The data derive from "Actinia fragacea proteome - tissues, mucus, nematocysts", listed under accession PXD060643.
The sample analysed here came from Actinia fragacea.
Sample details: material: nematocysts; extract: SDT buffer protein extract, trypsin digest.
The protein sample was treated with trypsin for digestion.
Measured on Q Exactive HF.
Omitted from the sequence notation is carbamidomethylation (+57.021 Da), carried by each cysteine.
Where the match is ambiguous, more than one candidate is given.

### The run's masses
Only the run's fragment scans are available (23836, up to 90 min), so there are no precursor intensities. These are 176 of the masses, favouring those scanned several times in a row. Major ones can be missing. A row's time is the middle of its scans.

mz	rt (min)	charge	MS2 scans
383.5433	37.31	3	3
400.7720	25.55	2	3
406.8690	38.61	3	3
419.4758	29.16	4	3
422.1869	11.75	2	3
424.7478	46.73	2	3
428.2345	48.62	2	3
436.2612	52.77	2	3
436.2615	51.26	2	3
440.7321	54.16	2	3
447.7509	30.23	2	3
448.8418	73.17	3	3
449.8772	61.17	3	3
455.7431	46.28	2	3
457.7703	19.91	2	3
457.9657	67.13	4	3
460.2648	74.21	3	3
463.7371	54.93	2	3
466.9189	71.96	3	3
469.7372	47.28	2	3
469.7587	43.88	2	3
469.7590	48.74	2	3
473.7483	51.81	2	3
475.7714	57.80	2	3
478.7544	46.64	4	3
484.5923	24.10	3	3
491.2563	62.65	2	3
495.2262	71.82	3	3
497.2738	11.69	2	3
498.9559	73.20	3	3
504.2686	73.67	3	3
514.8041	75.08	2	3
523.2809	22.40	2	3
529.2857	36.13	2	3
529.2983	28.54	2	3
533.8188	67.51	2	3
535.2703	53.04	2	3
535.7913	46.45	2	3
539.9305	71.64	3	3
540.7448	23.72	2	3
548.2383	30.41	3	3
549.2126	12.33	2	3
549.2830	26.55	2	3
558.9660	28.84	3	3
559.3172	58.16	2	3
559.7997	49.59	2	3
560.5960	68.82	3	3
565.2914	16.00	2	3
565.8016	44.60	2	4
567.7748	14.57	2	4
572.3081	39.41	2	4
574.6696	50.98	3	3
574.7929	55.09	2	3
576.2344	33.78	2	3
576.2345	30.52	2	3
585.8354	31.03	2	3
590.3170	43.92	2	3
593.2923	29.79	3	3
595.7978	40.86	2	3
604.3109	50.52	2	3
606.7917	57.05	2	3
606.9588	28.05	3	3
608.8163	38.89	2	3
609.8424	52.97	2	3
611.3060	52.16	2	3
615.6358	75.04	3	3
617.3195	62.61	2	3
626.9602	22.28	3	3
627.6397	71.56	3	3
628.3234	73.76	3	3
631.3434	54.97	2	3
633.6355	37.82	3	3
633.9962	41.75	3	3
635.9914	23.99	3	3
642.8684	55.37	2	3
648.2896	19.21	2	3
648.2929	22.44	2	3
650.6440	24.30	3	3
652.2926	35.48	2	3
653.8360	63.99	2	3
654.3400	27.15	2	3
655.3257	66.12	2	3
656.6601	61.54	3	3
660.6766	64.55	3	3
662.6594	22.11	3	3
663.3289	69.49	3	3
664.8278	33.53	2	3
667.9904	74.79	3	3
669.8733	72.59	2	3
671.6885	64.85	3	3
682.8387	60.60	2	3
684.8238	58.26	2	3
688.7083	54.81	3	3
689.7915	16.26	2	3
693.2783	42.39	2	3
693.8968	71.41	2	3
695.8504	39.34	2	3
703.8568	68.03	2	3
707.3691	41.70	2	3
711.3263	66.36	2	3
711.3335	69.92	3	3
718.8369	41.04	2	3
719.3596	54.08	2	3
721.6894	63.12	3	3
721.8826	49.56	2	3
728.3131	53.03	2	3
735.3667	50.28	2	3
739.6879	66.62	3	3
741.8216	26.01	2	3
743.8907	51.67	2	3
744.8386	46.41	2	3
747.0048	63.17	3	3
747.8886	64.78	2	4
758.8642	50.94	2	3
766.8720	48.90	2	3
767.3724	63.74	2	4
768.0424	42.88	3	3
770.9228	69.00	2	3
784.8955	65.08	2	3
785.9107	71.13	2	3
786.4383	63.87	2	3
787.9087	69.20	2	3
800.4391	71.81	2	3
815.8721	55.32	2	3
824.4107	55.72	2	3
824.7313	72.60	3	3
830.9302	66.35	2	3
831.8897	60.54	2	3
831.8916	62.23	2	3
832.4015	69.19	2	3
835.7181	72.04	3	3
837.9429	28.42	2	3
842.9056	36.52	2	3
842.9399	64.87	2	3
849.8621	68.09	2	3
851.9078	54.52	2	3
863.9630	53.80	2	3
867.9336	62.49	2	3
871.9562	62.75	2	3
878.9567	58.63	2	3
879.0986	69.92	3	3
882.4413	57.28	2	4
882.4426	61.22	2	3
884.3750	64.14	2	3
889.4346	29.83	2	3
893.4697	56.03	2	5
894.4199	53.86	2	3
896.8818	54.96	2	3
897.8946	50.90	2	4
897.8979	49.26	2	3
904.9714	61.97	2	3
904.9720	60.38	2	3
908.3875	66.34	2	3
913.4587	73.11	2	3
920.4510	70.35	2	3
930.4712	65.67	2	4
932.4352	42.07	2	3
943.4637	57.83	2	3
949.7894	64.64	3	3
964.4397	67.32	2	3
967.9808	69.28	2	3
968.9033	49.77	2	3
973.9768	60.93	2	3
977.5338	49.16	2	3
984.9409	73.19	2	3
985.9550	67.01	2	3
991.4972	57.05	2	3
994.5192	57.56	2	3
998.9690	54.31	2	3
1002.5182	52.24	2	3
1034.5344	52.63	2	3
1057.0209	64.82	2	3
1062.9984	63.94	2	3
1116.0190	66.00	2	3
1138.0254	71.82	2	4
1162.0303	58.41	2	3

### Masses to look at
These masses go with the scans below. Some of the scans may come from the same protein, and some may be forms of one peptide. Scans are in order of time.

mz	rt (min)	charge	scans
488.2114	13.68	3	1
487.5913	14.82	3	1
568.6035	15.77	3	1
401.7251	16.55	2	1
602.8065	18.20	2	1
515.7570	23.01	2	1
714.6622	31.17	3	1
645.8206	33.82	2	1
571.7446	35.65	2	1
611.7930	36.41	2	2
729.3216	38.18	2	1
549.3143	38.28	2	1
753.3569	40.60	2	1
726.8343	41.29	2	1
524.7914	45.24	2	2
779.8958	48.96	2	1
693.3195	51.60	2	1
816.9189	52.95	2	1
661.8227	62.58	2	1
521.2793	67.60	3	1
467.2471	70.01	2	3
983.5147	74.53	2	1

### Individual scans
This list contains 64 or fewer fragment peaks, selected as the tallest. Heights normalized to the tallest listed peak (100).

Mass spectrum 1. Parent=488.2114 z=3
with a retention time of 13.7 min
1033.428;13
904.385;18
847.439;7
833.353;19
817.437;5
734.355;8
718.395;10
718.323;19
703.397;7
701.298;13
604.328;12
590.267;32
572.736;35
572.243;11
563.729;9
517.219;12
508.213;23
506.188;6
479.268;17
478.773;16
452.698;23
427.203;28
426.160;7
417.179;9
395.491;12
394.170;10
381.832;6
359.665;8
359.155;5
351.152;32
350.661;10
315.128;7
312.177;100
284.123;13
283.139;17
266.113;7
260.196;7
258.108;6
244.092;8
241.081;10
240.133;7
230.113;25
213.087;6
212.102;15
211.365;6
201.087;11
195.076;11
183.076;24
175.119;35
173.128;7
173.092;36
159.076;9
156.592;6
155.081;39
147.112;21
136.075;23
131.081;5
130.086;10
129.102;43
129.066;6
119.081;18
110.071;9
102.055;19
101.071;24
Assigned peaks: 175.119 is y1+, 312.177 is y2+, 156.592 is y2++, 427.203 is y3+, 590.267 is y4+, 718.323 is y5+, 359.665 is y5++, 833.353 is y6+, 417.179 is y6++, 904.385 is y7+, 452.698 is y7++, 1033.428 is y8+, 517.219 is y8++, 201.087 is b2+, 701.298 is y5-NH3+, 350.661 is y5-H2O++, 351.152 is y5-NH3++, 508.213 is y8-H2O++, 572.243 is y9-H2O++, 572.736 is y9-NH3++, 183.076 is b2-H2O+, 284.123 is b3-H2O+, 102.055 is a1+, 173.092 is a2+, 212.102 is TQ-H2O internal, 230.113 is TQ internal, 244.092 is DQ internal, 258.108 is QE internal, 315.128 is ADQ internal, 359.155 is TQE internal, 101.071 is Q immonium, 110.071 is H immonium, 136.075 is Y immonium
Candidates, best first:
  EATQEADQYDHR (prob. 99%)
Source protein: Tropomyosin-2-like (LOC116295717, A0A6P8I3W1, Actinia tenebrosa)

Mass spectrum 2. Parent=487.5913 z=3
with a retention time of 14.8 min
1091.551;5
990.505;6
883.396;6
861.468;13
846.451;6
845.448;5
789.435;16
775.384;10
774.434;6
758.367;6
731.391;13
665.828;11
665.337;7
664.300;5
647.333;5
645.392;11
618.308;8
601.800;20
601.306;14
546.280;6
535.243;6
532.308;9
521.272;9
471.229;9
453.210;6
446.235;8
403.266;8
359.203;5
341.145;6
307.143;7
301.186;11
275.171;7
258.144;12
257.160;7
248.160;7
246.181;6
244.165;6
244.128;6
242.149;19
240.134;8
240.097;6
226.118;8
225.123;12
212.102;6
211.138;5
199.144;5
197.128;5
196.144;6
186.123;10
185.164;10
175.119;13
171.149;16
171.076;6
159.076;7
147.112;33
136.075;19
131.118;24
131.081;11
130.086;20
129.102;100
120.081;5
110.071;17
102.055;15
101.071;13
Assigned peaks: 147.112 is y1+, 275.171 is y2+, 403.266 is y3+, 532.308 is y4+, 645.392 is y5+, 774.434 is y6+, 861.468 is y7+, 990.505 is y8+, 1091.551 is y9+, 546.280 is y9++, 242.149 is b2+, 129.102 is y1-H2O+, 130.086 is y1-NH3+, 257.160 is y2-H2O+, 258.144 is y2-NH3+, 601.306 is y10-H2O++, 601.800 is y10-NH3++, 665.337 is y11-H2O++, 665.828 is y11-NH3++, 225.123 is b2-NH3+, 101.071 is Q immonium, 102.055 is E immonium
Candidates, best first:
  LQQTESELEKQK (prob. 99%)
Source protein: Tropomyosin-2-like (LOC116295717, A0A6P8I3W1, Actinia tenebrosa)

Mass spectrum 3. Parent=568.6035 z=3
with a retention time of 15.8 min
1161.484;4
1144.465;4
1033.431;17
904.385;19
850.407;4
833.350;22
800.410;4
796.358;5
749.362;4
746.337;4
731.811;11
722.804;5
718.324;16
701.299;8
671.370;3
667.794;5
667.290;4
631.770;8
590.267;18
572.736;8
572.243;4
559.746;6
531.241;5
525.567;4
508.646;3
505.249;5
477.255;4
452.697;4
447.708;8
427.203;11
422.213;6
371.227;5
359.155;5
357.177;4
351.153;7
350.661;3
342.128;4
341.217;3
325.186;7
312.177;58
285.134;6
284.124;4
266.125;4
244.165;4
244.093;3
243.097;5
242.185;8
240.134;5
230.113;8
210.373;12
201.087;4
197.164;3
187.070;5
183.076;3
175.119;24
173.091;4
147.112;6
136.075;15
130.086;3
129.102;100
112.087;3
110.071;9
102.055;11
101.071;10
Compared with scan 1, the neutral mass is about 241.18 Da heavier. The peaks in common include scan 1's y2+, y3+, y4+, y5+, y6+, y7+, y7++ and y8+.
Assigned peaks: 175.119 is y1+, 312.177 is y2+, 427.203 is y3+, 590.267 is y4+, 718.324 is y5+, 833.350 is y6+, 904.385 is y7+, 452.697 is y7++, 1033.431 is y8+, 1161.484 is y9+, 631.770 is y10++, 667.290 is y11++, 731.811 is y12++, 242.185 is b2+, 371.227 is b3+, 671.370 is b6+, 800.410 is b7+, 701.299 is y5-NH3+, 350.661 is y5-H2O++, 351.153 is y5-NH3++, 1144.465 is y9-NH3+, 572.243 is y9-H2O++, 572.736 is y9-NH3++, 722.804 is y12-H2O++, 173.091 is AT internal, 183.076 is EA-H2O internal, 187.070 is AD internal, 201.087 is EA internal, 230.113 is TQ internal, 244.093 is DQ internal, 359.155 is TQE internal, 101.071 is Q immonium, 102.055 is E immonium, 110.071 is H immonium, 112.087 is R-NH3 immonium, 136.075 is Y immonium, 667.794 is y11++ M+1
Candidates, best first:
  LKEATQEADQYDHR (prob. 99%)
Source protein: Tropomyosin-2-like (LOC116295717, A0A6P8I3W1, Actinia tenebrosa)

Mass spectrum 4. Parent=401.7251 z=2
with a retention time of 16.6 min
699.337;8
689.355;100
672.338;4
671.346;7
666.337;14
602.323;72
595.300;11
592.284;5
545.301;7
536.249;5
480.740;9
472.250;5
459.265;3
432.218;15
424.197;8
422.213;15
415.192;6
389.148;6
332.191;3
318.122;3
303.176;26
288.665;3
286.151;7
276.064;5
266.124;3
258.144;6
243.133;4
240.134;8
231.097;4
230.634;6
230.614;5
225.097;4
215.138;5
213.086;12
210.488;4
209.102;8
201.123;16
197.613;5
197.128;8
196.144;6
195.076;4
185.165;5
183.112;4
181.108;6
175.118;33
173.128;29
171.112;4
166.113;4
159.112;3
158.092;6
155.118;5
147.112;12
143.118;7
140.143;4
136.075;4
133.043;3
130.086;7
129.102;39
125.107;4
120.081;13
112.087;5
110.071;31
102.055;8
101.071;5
Assigned peaks: 175.118 is y1+, 303.176 is y2+, 545.301 is y4+, 602.323 is y5+, 689.355 is y6+, 201.123 is b2+, 258.144 is b3+, 158.092 is y1-NH3+, 286.151 is y2-NH3+, 671.346 is y6-H2O+, 183.112 is b2-H2O+, 240.134 is b3-H2O+, 173.128 is a2+, 215.138 is EL-CO internal, 243.133 is EL internal, 101.071 is Q immonium, 102.055 is E immonium, 112.087 is R-NH3 immonium
Candidates, best first:
  LSGELQR (prob. 85%)
  LSGLEQR (prob. 10%)
These differ by one swap of neighbours.
Source protein: C2 domain-containing protein 5-like (LOC116294792, A0A6P8HS66, Actinia tenebrosa)

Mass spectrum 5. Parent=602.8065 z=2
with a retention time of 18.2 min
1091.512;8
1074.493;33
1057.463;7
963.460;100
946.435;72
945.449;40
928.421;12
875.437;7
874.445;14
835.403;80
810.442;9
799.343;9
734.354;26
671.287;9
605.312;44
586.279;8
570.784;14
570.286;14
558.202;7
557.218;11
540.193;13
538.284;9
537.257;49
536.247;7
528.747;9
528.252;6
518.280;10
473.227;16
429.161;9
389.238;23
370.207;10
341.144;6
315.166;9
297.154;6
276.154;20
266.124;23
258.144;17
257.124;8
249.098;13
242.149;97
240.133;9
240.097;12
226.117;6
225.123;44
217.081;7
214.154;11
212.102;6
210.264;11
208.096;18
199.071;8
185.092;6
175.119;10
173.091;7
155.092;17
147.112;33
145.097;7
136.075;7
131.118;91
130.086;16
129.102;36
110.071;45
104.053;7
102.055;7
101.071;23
Relative to scan 2, the neutral mass is about 256.15 Da lighter. Recurring here: scan 2's b2+ and y1+. Moved by the same mass: scan 2's y4+ to 276.154 (y2+ here), y5+ to 389.238 (y3+ here), y6+ to 518.280 (y4+ here), y7+ to 605.312 (y5+ here), y8+ to 734.354 (y6+ here).
Assigned peaks: 147.112 is y1+, 276.154 is y2+, 389.238 is y3+, 518.280 is y4+, 605.312 is y5+, 734.354 is y6+, 835.403 is y7+, 963.460 is y8+, 1091.512 is y9+, 242.149 is b2+, 370.207 is b3+, 129.102 is y1-H2O+, 130.086 is y1-NH3+, 258.144 is y2-H2O+, 945.449 is y8-H2O+, 946.435 is y8-NH3+, 473.227 is y8-H2O++, 1074.493 is y9-NH3+, 537.257 is y9-H2O++, 225.123 is b2-NH3+, 799.343 is b7-NH3+, 214.154 is a2+, 199.071 is ES-H2O internal, 217.081 is ES internal, 257.124 is QQ internal, 101.071 is Q immonium, 102.055 is E immonium
Candidates, best first:
  LQQTESELEK (prob. 99%)
Source protein: Tropomyosin-2-like (LOC116295717, A0A6P8I3W1, Actinia tenebrosa)

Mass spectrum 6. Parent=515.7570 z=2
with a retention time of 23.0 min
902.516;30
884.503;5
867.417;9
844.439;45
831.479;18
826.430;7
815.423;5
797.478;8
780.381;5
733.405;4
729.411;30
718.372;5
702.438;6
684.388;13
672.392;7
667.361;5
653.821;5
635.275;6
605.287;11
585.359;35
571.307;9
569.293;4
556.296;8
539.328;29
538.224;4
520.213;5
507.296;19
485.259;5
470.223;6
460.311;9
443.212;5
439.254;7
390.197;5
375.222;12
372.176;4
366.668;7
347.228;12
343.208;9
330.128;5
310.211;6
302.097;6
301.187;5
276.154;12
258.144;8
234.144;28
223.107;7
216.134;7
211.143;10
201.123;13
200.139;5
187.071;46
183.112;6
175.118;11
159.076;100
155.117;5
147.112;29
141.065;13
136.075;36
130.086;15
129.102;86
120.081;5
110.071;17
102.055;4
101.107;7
Assigned peaks: 147.112 is y1+, 276.154 is y2+, 375.222 is y3+, 585.359 is y5+, 672.392 is y6+, 729.411 is y7+, 844.439 is y8+, 187.071 is b2+, 302.097 is b3+, 129.102 is y1-H2O+, 130.086 is y1-NH3+, 258.144 is y2-H2O+, 826.430 is y8-H2O+, 159.076 is a2+, 310.211 is PLV internal, 439.254 is PLVE internal, 101.107 is K immonium, 102.055 is E immonium
Candidates, best first:
  DADGSPLVEK (prob. 99%)
Source protein: 6-phosphogluconate dehydrogenase, decarboxylating (LOC116298045, A0A6P8IBN0, Actinia tenebrosa)
Probable second peptide in the scan: KAEEILLSK, 2+, precursor 515.81. Ions: 200.139 is b2+, 234.144 is y2+, 347.228 is y3+, 460.311 is y4+, 571.307 is b5+, 684.388 is b6+, 702.438 is y6+, 797.478 is b7+, 831.479 is y7+, 884.503 is b8+, 902.516 is y8+

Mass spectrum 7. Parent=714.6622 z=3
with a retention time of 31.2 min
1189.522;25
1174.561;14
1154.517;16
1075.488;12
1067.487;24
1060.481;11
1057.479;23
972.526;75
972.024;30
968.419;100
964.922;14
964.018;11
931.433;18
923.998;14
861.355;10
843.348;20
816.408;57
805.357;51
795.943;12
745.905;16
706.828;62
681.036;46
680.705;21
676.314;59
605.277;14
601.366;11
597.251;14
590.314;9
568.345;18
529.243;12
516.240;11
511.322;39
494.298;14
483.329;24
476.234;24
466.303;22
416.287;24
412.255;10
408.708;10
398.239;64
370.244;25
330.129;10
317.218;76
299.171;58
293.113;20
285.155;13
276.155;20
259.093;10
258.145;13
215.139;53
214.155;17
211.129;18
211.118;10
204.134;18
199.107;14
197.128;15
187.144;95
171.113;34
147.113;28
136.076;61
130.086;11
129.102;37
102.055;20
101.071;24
Assigned peaks: 147.113 is y1+, 276.155 is y2+, 476.234 is y4+, 605.277 is y5+, 676.314 is y6+, 805.357 is y7+, 968.419 is y8+, 1067.487 is y9+, 1154.517 is y10+, 215.139 is b2+, 1075.488 is b10+, 1174.561 is b11+, 129.102 is y1-H2O+, 130.086 is y1-NH3+, 258.145 is y2-H2O+, 197.128 is b2-H2O+, 1057.479 is b10-H2O+, 529.243 is b10-H2O++, 187.144 is a2+, 330.129 is EAE internal, 102.055 is E immonium, 136.076 is Y immonium
Candidates, best first:
  TLEEKDSNASVYEAEAEEK (prob. 99%)
Source protein: Tropomyosin-2-like (LOC116295717, A0A6P8I3W1, Actinia tenebrosa)

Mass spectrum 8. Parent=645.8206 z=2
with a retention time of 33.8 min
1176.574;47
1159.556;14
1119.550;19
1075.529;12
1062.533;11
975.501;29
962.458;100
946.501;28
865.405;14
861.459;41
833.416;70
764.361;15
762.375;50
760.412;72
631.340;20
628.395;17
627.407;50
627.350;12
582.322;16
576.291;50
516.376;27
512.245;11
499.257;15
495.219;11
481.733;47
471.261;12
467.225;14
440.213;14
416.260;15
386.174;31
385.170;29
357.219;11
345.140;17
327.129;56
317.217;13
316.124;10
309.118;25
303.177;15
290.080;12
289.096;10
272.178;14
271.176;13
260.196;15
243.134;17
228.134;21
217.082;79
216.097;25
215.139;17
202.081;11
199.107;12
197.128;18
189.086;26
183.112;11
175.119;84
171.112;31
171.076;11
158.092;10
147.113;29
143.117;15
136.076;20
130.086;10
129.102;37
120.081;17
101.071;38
Assigned peaks: 147.113 is y1+, 260.196 is y2+, 317.217 is y3+, 631.340 is y6+, 762.375 is y7+, 833.416 is y8+, 946.501 is y9+, 217.082 is b2+, 345.140 is b3+, 129.102 is y1-H2O+, 130.086 is y1-NH3+, 327.129 is b3-H2O+, 440.213 is b4-H2O+, 189.086 is a2+, 101.071 is Q immonium
Candidates, best first:
  ESQLAMENAGLK (prob. 99%)
Source protein: Early endosome antigen 1-like (LOC116305142, A0A6P8IUA8, Actinia tenebrosa)

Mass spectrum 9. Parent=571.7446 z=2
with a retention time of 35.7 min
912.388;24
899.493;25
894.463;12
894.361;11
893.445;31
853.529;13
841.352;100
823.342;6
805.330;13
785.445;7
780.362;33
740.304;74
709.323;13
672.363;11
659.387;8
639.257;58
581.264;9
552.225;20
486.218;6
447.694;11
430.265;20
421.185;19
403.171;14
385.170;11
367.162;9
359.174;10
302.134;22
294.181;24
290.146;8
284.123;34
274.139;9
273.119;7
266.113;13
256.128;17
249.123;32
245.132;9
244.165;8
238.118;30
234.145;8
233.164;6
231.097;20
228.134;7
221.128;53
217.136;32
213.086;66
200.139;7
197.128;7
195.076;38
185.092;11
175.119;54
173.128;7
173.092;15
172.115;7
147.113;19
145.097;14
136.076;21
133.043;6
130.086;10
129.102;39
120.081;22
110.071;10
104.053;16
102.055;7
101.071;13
Assigned peaks: 175.119 is y1+, 290.146 is y2+, 421.185 is y3+, 552.225 is y4+, 639.257 is y5+, 740.304 is y6+, 841.352 is y7+, 912.388 is y8+, 231.097 is b2+, 302.134 is b3+, 273.119 is y2-NH3+, 403.171 is y3-H2O+, 823.342 is y7-H2O+, 447.694 is y8-H2O++, 213.086 is b2-H2O+, 284.123 is b3-H2O+, 385.170 is b4-H2O+, 486.218 is b5-H2O+, 102.055 is a1+, 274.139 is a3+, 145.097 is TA-CO internal, 173.092 is TA internal, 104.053 is M immonium
Candidates, best first:
  [Acetyl]-STATTSMMDR (prob. 99%)
Source protein: Tropomyosin-2-like (LOC116295717, A0A6P8I3W1, Actinia tenebrosa)

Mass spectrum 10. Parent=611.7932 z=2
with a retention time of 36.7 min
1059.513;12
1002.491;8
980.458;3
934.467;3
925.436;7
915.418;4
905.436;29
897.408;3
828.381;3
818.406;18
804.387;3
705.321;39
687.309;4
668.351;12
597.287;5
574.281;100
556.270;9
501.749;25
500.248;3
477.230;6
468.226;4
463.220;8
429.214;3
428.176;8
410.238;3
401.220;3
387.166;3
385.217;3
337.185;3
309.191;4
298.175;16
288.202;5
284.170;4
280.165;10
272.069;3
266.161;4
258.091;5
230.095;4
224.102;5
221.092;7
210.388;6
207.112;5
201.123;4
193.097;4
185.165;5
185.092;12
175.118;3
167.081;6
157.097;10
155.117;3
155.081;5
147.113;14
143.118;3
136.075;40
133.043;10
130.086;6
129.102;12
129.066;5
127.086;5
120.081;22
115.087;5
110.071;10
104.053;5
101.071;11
Assigned peaks: 147.113 is y1+, 477.230 is y5+, 574.281 is y6+, 705.321 is y7+, 818.406 is y8+, 905.436 is y9+, 1002.491 is y10+, 501.749 is y10++, 1059.513 is y11+, 221.092 is b2+, 129.102 is y1-H2O+, 130.086 is y1-NH3+, 556.270 is y6-H2O+, 687.309 is y7-H2O+, 387.166 is b4-H2O+, 500.248 is b5-H2O+, 193.097 is a2+, 127.086 is GP-CO internal, 155.081 is GP internal, 157.097 is PS-CO internal, 167.081 is PS-H2O internal, 185.092 is PS internal, 201.123 is SL internal, 280.165 is PSL-H2O internal, 298.175 is PSL internal, 428.176 is PGGSE internal, 429.214 is PSLM internal, 104.053 is M immonium, 136.075 is Y immonium
Candidates, best first:
  YGPSLMPGGSEK (prob. 99%)
Source protein: 6-phosphogluconate dehydrogenase, decarboxylating (LOC116298045, A0A6P8IBN0, Actinia tenebrosa)

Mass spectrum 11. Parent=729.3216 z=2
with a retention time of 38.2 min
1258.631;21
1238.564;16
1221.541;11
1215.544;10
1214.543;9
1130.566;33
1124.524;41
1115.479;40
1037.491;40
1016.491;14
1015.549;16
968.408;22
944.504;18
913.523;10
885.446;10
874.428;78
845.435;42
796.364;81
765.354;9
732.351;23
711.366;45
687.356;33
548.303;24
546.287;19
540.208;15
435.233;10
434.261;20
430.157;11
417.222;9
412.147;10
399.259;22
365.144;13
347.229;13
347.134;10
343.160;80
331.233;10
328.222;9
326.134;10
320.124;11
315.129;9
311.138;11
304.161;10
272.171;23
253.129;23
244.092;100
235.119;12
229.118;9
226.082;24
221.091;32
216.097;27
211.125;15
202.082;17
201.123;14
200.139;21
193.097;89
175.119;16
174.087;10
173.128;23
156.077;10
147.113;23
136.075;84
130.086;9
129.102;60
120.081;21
Assigned peaks: 147.113 is y1+, 796.364 is y7+, 968.408 is y9+, 1115.479 is y10+, 1214.543 is y11+, 244.092 is b2+, 343.160 is b3+, 129.102 is y1-H2O+, 130.086 is y1-NH3+, 226.082 is b2-H2O+, 326.134 is b3-NH3+, 216.097 is a2+, 320.124 is FGD internal, 120.081 is F immonium, 1215.544 is y11+ M+1
Candidates, best first:
  NEVFGDP[Oxidation]CAGTFK (prob. 35%)
Source protein: Uncharacterized protein LOC116291966 (LOC116291966, A0A6P8HGT5, Actinia tenebrosa), if the peptide is right

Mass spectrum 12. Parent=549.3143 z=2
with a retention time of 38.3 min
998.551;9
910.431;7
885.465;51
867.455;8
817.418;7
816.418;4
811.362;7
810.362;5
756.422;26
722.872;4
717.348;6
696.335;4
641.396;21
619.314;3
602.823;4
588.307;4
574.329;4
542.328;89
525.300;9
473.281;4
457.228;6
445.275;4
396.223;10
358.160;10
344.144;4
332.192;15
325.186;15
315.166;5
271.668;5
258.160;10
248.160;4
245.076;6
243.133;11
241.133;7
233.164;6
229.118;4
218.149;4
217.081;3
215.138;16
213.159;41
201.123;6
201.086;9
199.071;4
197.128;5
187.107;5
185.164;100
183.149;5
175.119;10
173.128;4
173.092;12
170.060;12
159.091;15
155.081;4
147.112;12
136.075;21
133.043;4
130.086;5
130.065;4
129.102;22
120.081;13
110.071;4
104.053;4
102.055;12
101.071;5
Assigned peaks: 147.112 is y1+, 218.149 is y2+, 332.192 is y3+, 445.275 is y4+, 542.328 is y5+, 271.668 is y5++, 641.396 is y6+, 756.422 is y7+, 885.465 is y8+, 998.551 is y9+, 213.159 is b2+, 457.228 is b4+, 129.102 is y1-H2O+, 130.086 is y1-NH3+, 201.123 is y2-NH3+, 315.166 is y3-NH3+, 525.300 is y5-NH3+, 867.455 is y8-H2O+, 185.164 is a2+, 197.128 is VP internal, 215.138 is LE-CO internal, 217.081 is ED-CO internal, 243.133 is LE internal, 245.076 is ED internal, 325.186 is PLN internal, 344.144 is EDV internal, 358.160 is LED internal, 396.223 is PLNA internal, 102.055 is E immonium
Candidates, best first:
  VLEDVPLNAK (prob. 99%)
Source protein: Poly [ADP-ribose] polymerase tankyrase-like (LOC116301320, A0A6P8IH97, Actinia tenebrosa)

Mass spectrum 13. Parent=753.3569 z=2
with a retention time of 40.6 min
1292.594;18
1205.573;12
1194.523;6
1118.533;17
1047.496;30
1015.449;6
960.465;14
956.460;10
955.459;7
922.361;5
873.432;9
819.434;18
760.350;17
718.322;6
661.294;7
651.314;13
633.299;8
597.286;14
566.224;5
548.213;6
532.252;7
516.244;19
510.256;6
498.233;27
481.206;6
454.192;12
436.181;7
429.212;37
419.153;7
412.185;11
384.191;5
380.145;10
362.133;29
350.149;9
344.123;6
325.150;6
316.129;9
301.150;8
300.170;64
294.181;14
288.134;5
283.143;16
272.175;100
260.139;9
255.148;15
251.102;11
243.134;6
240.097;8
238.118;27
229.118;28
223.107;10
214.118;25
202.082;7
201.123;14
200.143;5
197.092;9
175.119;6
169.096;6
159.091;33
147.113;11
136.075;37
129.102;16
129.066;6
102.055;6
Assigned peaks: 147.113 is y1+, 294.181 is y2+, 510.256 is y4+, 597.286 is y5+, 760.350 is y6+, 873.432 is y7+, 960.465 is y8+, 1047.496 is y9+, 1118.533 is y10+, 1205.573 is y11+, 1292.594 is y12+, 214.118 is b2+, 301.150 is b3+, 129.102 is y1-H2O+, 197.092 is b2-NH3+, 283.143 is b3-H2O+, 1194.523 is b12-H2O+, 136.075 is Y immonium
Candidates, best first:
  VNSSASSLYSTDFK (prob. 99%)
Source protein: DENN domain-containing protein 3-like isoform X1 (LOC116290785, A0A6P8HFH6, Actinia tenebrosa)

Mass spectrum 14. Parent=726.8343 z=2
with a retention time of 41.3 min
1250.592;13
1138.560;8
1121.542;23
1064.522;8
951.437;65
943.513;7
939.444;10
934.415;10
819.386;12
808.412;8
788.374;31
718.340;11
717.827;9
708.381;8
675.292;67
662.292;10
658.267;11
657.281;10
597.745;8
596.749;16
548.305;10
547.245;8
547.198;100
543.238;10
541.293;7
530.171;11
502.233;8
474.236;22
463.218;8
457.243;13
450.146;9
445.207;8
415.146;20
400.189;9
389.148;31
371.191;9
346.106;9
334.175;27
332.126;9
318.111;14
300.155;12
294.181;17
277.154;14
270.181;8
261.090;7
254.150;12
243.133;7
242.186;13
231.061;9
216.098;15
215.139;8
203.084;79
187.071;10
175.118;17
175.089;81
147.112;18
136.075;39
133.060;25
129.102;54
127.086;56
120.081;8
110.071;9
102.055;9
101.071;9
Assigned peaks: 133.060 is y1+, 450.146 is y4+, 547.198 is y5+, 675.292 is y6+, 788.374 is y7+, 951.437 is y8+, 1064.522 is y9+, 1121.542 is y10+, 1250.592 is y11+, 203.084 is b2+, 332.126 is b3+, 389.148 is b4+, 502.233 is b5+, 231.061 is y2-NH3+, 530.171 is y5-NH3+, 657.281 is y6-H2O+, 658.267 is y6-NH3+, 934.415 is y8-NH3+, 175.089 is a2+, 474.236 is a5+, 717.827 is parent-H2O++, 187.071 is EG internal, 242.186 is IK internal, 261.090 is ME internal, 277.154 is IY internal, 300.155 is EGI internal, 318.111 is MEG internal, 334.175 is GIY internal, 415.146 is PDSD internal, 463.218 is EGIY internal, 102.055 is E immonium, 136.075 is Y immonium
Candidates, best first:
  AMEGIYIKPDSDN (prob. 99%)
Source protein: Stromal cell-derived factor 2-like (LOC116292299, A0A6P8HRW2, Actinia tenebrosa)

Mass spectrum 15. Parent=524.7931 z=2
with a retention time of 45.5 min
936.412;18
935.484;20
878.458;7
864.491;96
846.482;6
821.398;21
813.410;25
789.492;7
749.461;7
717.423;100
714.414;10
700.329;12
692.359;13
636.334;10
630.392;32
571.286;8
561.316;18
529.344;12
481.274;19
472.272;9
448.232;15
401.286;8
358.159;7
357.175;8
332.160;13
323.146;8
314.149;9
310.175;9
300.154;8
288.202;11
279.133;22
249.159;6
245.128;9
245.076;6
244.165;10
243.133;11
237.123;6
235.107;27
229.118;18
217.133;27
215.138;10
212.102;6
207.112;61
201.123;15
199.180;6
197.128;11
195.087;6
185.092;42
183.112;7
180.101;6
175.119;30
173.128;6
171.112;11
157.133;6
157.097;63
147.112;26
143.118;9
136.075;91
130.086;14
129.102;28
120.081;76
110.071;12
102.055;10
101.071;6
Assigned peaks: 175.119 is y1+, 288.202 is y2+, 401.286 is y3+, 529.344 is y4+, 630.392 is y5+, 717.423 is y6+, 864.491 is y7+, 481.274 is y8++, 185.092 is b2+, 332.160 is b3+, 846.482 is y7-H2O+, 472.272 is y8-H2O++, 314.149 is b3-H2O+, 157.097 is a2+, 207.112 is FS-CO internal, 217.133 is PF-CO internal, 235.107 is FS internal, 245.128 is PF internal, 101.071 is Q immonium, 120.081 is F immonium
Candidates, best first:
  SPFSTQLIR (prob. 99%)
Source protein: Uncharacterized protein LOC116291966 (LOC116291966, A0A6P8HGT5, Actinia tenebrosa)

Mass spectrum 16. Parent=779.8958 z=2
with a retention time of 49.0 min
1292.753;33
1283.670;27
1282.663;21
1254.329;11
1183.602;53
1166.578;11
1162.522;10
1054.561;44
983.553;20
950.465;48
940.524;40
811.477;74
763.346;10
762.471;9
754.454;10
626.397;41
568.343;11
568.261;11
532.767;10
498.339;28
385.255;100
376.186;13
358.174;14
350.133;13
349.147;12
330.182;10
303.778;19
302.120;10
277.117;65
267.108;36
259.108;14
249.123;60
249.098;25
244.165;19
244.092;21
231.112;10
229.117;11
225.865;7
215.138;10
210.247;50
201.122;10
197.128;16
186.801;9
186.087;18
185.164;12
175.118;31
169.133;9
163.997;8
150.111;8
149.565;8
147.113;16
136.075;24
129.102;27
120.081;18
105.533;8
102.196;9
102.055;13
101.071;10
Assigned peaks: 175.118 is y1+, 385.255 is y3+, 498.339 is y4+, 626.397 is y6+, 754.454 is y7+, 811.477 is y8+, 940.524 is y9+, 1054.561 is y10+, 1183.602 is y11+, 1282.663 is y12+, 277.117 is b2+, 376.186 is b3+, 1166.578 is y11-NH3+, 259.108 is b2-H2O+, 358.174 is b3-H2O+, 102.055 is a1+, 249.123 is a2+, 186.087 is GQ internal, 201.122 is VE-CO internal, 229.117 is VE internal, 244.092 is EN internal, 101.071 is Q immonium, 120.081 is F immonium, 1283.670 is y12+ M+1
Candidates, best first:
  EFVENEGQGALPLR (prob. 99%)
Source protein: NEDD8-activating enzyme E1 regulatory subunit (LOC116294756, A0A6P8HRZ2, Actinia tenebrosa)

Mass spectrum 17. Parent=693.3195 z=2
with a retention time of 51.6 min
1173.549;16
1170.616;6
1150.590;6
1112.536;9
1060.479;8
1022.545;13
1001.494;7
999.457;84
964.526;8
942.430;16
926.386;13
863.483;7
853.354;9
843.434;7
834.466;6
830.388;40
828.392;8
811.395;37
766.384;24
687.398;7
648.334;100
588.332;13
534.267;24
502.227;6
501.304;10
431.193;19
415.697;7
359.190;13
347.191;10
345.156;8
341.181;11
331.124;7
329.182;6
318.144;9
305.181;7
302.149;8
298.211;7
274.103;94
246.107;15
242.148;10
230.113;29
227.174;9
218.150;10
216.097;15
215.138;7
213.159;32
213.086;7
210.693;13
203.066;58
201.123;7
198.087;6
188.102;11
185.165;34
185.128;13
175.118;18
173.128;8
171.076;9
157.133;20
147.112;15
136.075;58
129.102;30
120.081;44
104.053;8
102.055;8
Assigned peaks: 147.112 is y1+, 218.150 is y2+, 347.191 is y3+, 648.334 is y6+, 811.395 is y7+, 942.430 is y8+, 999.457 is y9+, 1112.536 is y10+, 203.066 is b2+, 274.103 is b3+, 129.102 is y1-H2O+, 201.123 is y2-NH3+, 329.182 is y3-H2O+, 246.107 is a3+, 157.133 is AI-CO internal, 185.128 is AI internal, 242.148 is AIG internal, 302.149 is PGF internal, 318.144 is YPG internal, 431.193 is PGFE internal, 502.227 is PGFEA internal, 102.055 is E immonium, 104.053 is M immonium, 120.081 is F immonium, 136.075 is Y immonium
Candidates, best first:
  SDAIGMYPGFEAK (prob. 90%)
Source protein: Cubilin-like (LOC116287366, A0A6P8HBN2, Actinia tenebrosa)

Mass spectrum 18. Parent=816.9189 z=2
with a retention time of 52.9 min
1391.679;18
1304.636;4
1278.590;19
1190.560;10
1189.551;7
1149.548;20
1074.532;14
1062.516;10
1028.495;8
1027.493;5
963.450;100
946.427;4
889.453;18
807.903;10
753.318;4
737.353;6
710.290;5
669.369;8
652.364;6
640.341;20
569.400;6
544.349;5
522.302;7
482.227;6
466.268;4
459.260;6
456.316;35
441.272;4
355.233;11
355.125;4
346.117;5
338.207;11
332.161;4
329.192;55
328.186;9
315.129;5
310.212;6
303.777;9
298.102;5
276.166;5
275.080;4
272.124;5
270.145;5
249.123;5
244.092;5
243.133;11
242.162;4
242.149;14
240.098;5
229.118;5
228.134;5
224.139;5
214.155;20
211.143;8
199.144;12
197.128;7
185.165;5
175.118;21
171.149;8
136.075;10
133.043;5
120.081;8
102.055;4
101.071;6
Assigned peaks: 175.118 is y1+, 737.353 is y6+, 963.450 is y8+, 482.227 is y8++, 1062.516 is y9+, 1149.548 is y10+, 1278.590 is y11+, 1391.679 is y12+, 242.149 is b2+, 355.233 is b3+, 946.427 is y8-NH3+, 224.139 is b2-H2O+, 338.207 is b3-NH3+, 466.268 is b4-H2O+, 652.364 is b6-H2O+, 101.071 is a1+, 214.155 is a2+, 807.903 is parent-H2O++, 197.128 is VP internal, 243.133 is LE internal, 102.055 is E immonium, 136.075 is Y immonium
Candidates, best first:
  QLLESVPEYNVADR (prob. 99%)
Source protein: Poly [ADP-ribose] polymerase tankyrase-like (LOC116301320, A0A6P8IH97, Actinia tenebrosa)
Probable second peptide in the scan: VVELYCQVPVDPGR, 2+, precursor 815.91. Ions: 199.144 is b2+, 328.186 is b3+, 329.192 is y3+, 441.272 is b4+, 640.341 is y6+, 1027.493 is y9+, 1190.560 is y10+

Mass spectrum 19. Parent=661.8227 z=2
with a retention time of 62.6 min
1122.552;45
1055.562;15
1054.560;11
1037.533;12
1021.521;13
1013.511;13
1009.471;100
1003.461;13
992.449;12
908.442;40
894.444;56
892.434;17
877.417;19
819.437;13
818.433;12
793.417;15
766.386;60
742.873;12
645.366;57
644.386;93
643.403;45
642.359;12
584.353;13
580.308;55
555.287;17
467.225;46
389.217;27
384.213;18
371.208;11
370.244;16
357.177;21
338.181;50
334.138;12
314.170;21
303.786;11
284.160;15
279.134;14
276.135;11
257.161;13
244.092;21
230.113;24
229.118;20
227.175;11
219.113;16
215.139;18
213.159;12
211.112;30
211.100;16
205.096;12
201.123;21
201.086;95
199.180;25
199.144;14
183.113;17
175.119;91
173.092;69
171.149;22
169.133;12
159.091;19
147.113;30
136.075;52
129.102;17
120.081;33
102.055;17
Assigned peaks: 175.119 is y1+, 338.181 is y2+, 467.225 is y3+, 580.308 is y4+, 766.386 is y5+, 894.444 is y6+, 1009.471 is y7+, 1122.552 is y8+, 201.086 is b2+, 314.170 is b3+, 877.417 is y6-NH3+, 992.449 is y7-NH3+, 173.092 is a2+, 201.123 is ID-CO internal, 229.118 is ID internal, 244.092 is DQ internal, 357.177 is IDQ internal, 102.055 is E immonium, 136.075 is Y immonium, 159.091 is W immonium
Candidates, best first:
  AEIDQWLEYR (prob. 99%)
Source protein: Eukaryotic translation elongation factor 1 epsilon-1-like isoform X1 (LOC116290341, A0A6P8H9U1, Actinia tenebrosa)

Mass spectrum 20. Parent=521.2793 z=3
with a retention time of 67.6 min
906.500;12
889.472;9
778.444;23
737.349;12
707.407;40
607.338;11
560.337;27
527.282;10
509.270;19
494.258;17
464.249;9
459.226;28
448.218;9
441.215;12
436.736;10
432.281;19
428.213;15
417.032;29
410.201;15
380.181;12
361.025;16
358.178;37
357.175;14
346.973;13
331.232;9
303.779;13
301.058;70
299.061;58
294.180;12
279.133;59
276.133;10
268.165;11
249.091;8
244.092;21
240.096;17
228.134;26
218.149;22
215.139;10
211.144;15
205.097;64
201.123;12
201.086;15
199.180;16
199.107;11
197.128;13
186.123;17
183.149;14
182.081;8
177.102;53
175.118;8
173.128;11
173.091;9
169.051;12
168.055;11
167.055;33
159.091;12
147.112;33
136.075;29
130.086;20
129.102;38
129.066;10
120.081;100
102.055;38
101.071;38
Assigned peaks: 147.112 is y1+, 218.149 is y2+, 331.232 is y3+, 432.281 is y4+, 560.337 is y5+, 707.407 is y6+, 778.444 is y7+, 906.500 is y8+, 201.086 is b2+, 428.213 is b4+, 527.282 is b5+, 129.102 is y1-H2O+, 130.086 is y1-NH3+, 201.123 is y2-NH3+, 889.472 is y8-NH3+, 410.201 is b4-H2O+, 509.270 is b5-H2O+, 102.055 is a1+, 173.091 is a2+, 357.175 is VEQ internal, 448.218 is AFQT internal, 101.071 is Q immonium, 120.081 is F immonium
Candidates, best first:
  EAINVEQAFQTIAK (prob. 99%)
Source protein: Ras-related protein Rab-7a (LOC116301417, A0A6P8IIF8, Actinia tenebrosa)

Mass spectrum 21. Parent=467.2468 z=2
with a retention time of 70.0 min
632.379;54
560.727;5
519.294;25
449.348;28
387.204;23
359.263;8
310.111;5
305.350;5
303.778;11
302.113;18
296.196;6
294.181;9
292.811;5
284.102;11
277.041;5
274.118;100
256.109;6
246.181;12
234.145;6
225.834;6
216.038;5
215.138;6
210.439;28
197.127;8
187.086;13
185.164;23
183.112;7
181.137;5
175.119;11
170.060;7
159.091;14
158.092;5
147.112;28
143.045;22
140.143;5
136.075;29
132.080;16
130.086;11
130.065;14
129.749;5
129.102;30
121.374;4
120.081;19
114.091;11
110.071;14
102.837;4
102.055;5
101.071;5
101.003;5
Assigned peaks: no ion series assigned
Candidates, best first: not identified

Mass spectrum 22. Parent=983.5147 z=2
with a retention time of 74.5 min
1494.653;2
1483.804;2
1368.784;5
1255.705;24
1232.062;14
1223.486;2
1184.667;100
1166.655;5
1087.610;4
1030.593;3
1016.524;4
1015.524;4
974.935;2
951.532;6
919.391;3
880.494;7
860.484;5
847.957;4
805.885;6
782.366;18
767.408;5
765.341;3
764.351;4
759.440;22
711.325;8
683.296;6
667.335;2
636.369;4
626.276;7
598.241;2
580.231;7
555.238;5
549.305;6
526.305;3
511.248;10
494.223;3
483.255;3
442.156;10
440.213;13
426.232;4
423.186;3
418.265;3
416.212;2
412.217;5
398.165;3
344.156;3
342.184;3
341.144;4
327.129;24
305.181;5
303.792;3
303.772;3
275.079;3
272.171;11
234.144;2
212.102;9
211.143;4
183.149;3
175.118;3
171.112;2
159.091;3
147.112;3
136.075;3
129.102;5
Assigned peaks: 147.112 is y1+, 234.144 is y2+, 305.181 is y3+, 418.265 is y4+, 549.305 is y5+, 759.440 is y7+, 860.484 is y8+, 1030.593 is y10+, 1087.610 is y11+, 1184.667 is y12+, 1255.705 is y13+, 1368.784 is y14+, 1483.804 is y15+, 847.957 is y17++, 598.241 is b6+, 711.325 is b7+, 782.366 is b8+, 1166.655 is y12-H2O+, 580.231 is b6-H2O+, 764.351 is b8-H2O+, 765.341 is b8-NH3+, 129.102 is a2+, 171.112 is GL internal, 183.149 is PI-CO internal, 211.143 is PI internal, 212.102 is PN internal, 327.129 is DPN internal, 342.184 is PIM internal, 426.232 is PGGLT internal, 440.213 is PNDL internal, 442.156 is DPND internal, 511.248 is PNDLA internal, 526.305 is PIMIA internal
Candidates, best first:
  GVDPNDLAPGGLTPIMIASK (prob. 90%)
Source protein: Poly [ADP-ribose] polymerase tankyrase-like (LOC116301320, A0A6P8IH97, Actinia tenebrosa)

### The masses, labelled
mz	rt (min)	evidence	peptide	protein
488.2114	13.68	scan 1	EATQEADQYDHR	Tropomyosin-2-like (A0A6P8I3W1)
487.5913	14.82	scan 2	LQQTESELEKQK	Tropomyosin-2-like (A0A6P8I3W1)
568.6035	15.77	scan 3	LKEATQEADQYDHR	Tropomyosin-2-like (A0A6P8I3W1)
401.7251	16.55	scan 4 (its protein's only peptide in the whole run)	LSGELQR	C2 domain-containing protein 5-like (A0A6P8HS66) (rests on one peptide)
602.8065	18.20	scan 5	LQQTESELEK	Tropomyosin-2-like (A0A6P8I3W1)
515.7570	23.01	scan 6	DADGSPLVEK	6-phosphogluconate dehydrogenase, decarboxylating (A0A6P8IBN0)
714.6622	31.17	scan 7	TLEEKDSNASVYEAEAEEK	Tropomyosin-2-like (A0A6P8I3W1)
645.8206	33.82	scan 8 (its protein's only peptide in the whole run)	ESQLAMENAGLK	Early endosome antigen 1-like (A0A6P8IUA8) (rests on one peptide)
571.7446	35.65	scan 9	[Acetyl]-STATTSMMDR	Tropomyosin-2-like (A0A6P8I3W1)
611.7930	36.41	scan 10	YGPSLMPGGSEK	6-phosphogluconate dehydrogenase, decarboxylating (A0A6P8IBN0)
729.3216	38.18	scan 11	NEVFGDP[Oxidation]CAGTFK (only a guess)	Uncharacterized protein LOC116291966 (A0A6P8HGT5), if the peptide is right
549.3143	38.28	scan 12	VLEDVPLNAK	Poly [ADP-ribose] polymerase tankyrase-like (A0A6P8IH97)
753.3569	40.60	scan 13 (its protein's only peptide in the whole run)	VNSSASSLYSTDFK	DENN domain-containing protein 3-like isoform X1 (A0A6P8HFH6) (rests on one peptide)
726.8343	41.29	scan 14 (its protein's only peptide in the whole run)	AMEGIYIKPDSDN	Stromal cell-derived factor 2-like (A0A6P8HRW2) (rests on one peptide)
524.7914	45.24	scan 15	SPFSTQLIR	Uncharacterized protein LOC116291966 (A0A6P8HGT5)
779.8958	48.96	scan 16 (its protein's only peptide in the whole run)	EFVENEGQGALPLR	NEDD8-activating enzyme E1 regulatory subunit (A0A6P8HRZ2) (rests on one peptide)
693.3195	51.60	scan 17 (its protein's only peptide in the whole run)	SDAIGMYPGFEAK	Cubilin-like (A0A6P8HBN2) (rests on one peptide)
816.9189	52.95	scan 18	QLLESVPEYNVADR	Poly [ADP-ribose] polymerase tankyrase-like (A0A6P8IH97)
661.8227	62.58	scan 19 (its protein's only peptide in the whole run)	AEIDQWLEYR	Eukaryotic translation elongation factor 1 epsilon-1-like isoform X1 (A0A6P8H9U1) (rests on one peptide)
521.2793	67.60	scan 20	EAINVEQAFQTIAK	Ras-related protein Rab-7a (A0A6P8IIF8)
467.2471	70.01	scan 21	unlabelled	-
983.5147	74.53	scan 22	GVDPNDLAPGGLTPIMIASK	Poly [ADP-ribose] polymerase tankyrase-like (A0A6P8IH97)

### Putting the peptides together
- Scans 1, 2, 3, 5, 7 and 9: 6 peptides of Tropomyosin-2-like (LOC116295717, A0A6P8I3W1, Actinia tenebrosa). These scans cover residues 2-11, 114-127, 135-146 and 172-190 of its 252 residues.
- Scans 6 and 10: 2 peptides of 6-phosphogluconate dehydrogenase, decarboxylating (LOC116298045, A0A6P8IBN0, Actinia tenebrosa). These scans cover residues 139-150 and 245-254 of its 484 residues.
- Scans 12, 18 and 22: 3 peptides of Poly [ADP-ribose] polymerase tankyrase-like (LOC116301320, A0A6P8IH97, Actinia tenebrosa). These scans cover residues 152-161, 579-592 and 617-636 of its 973 residues.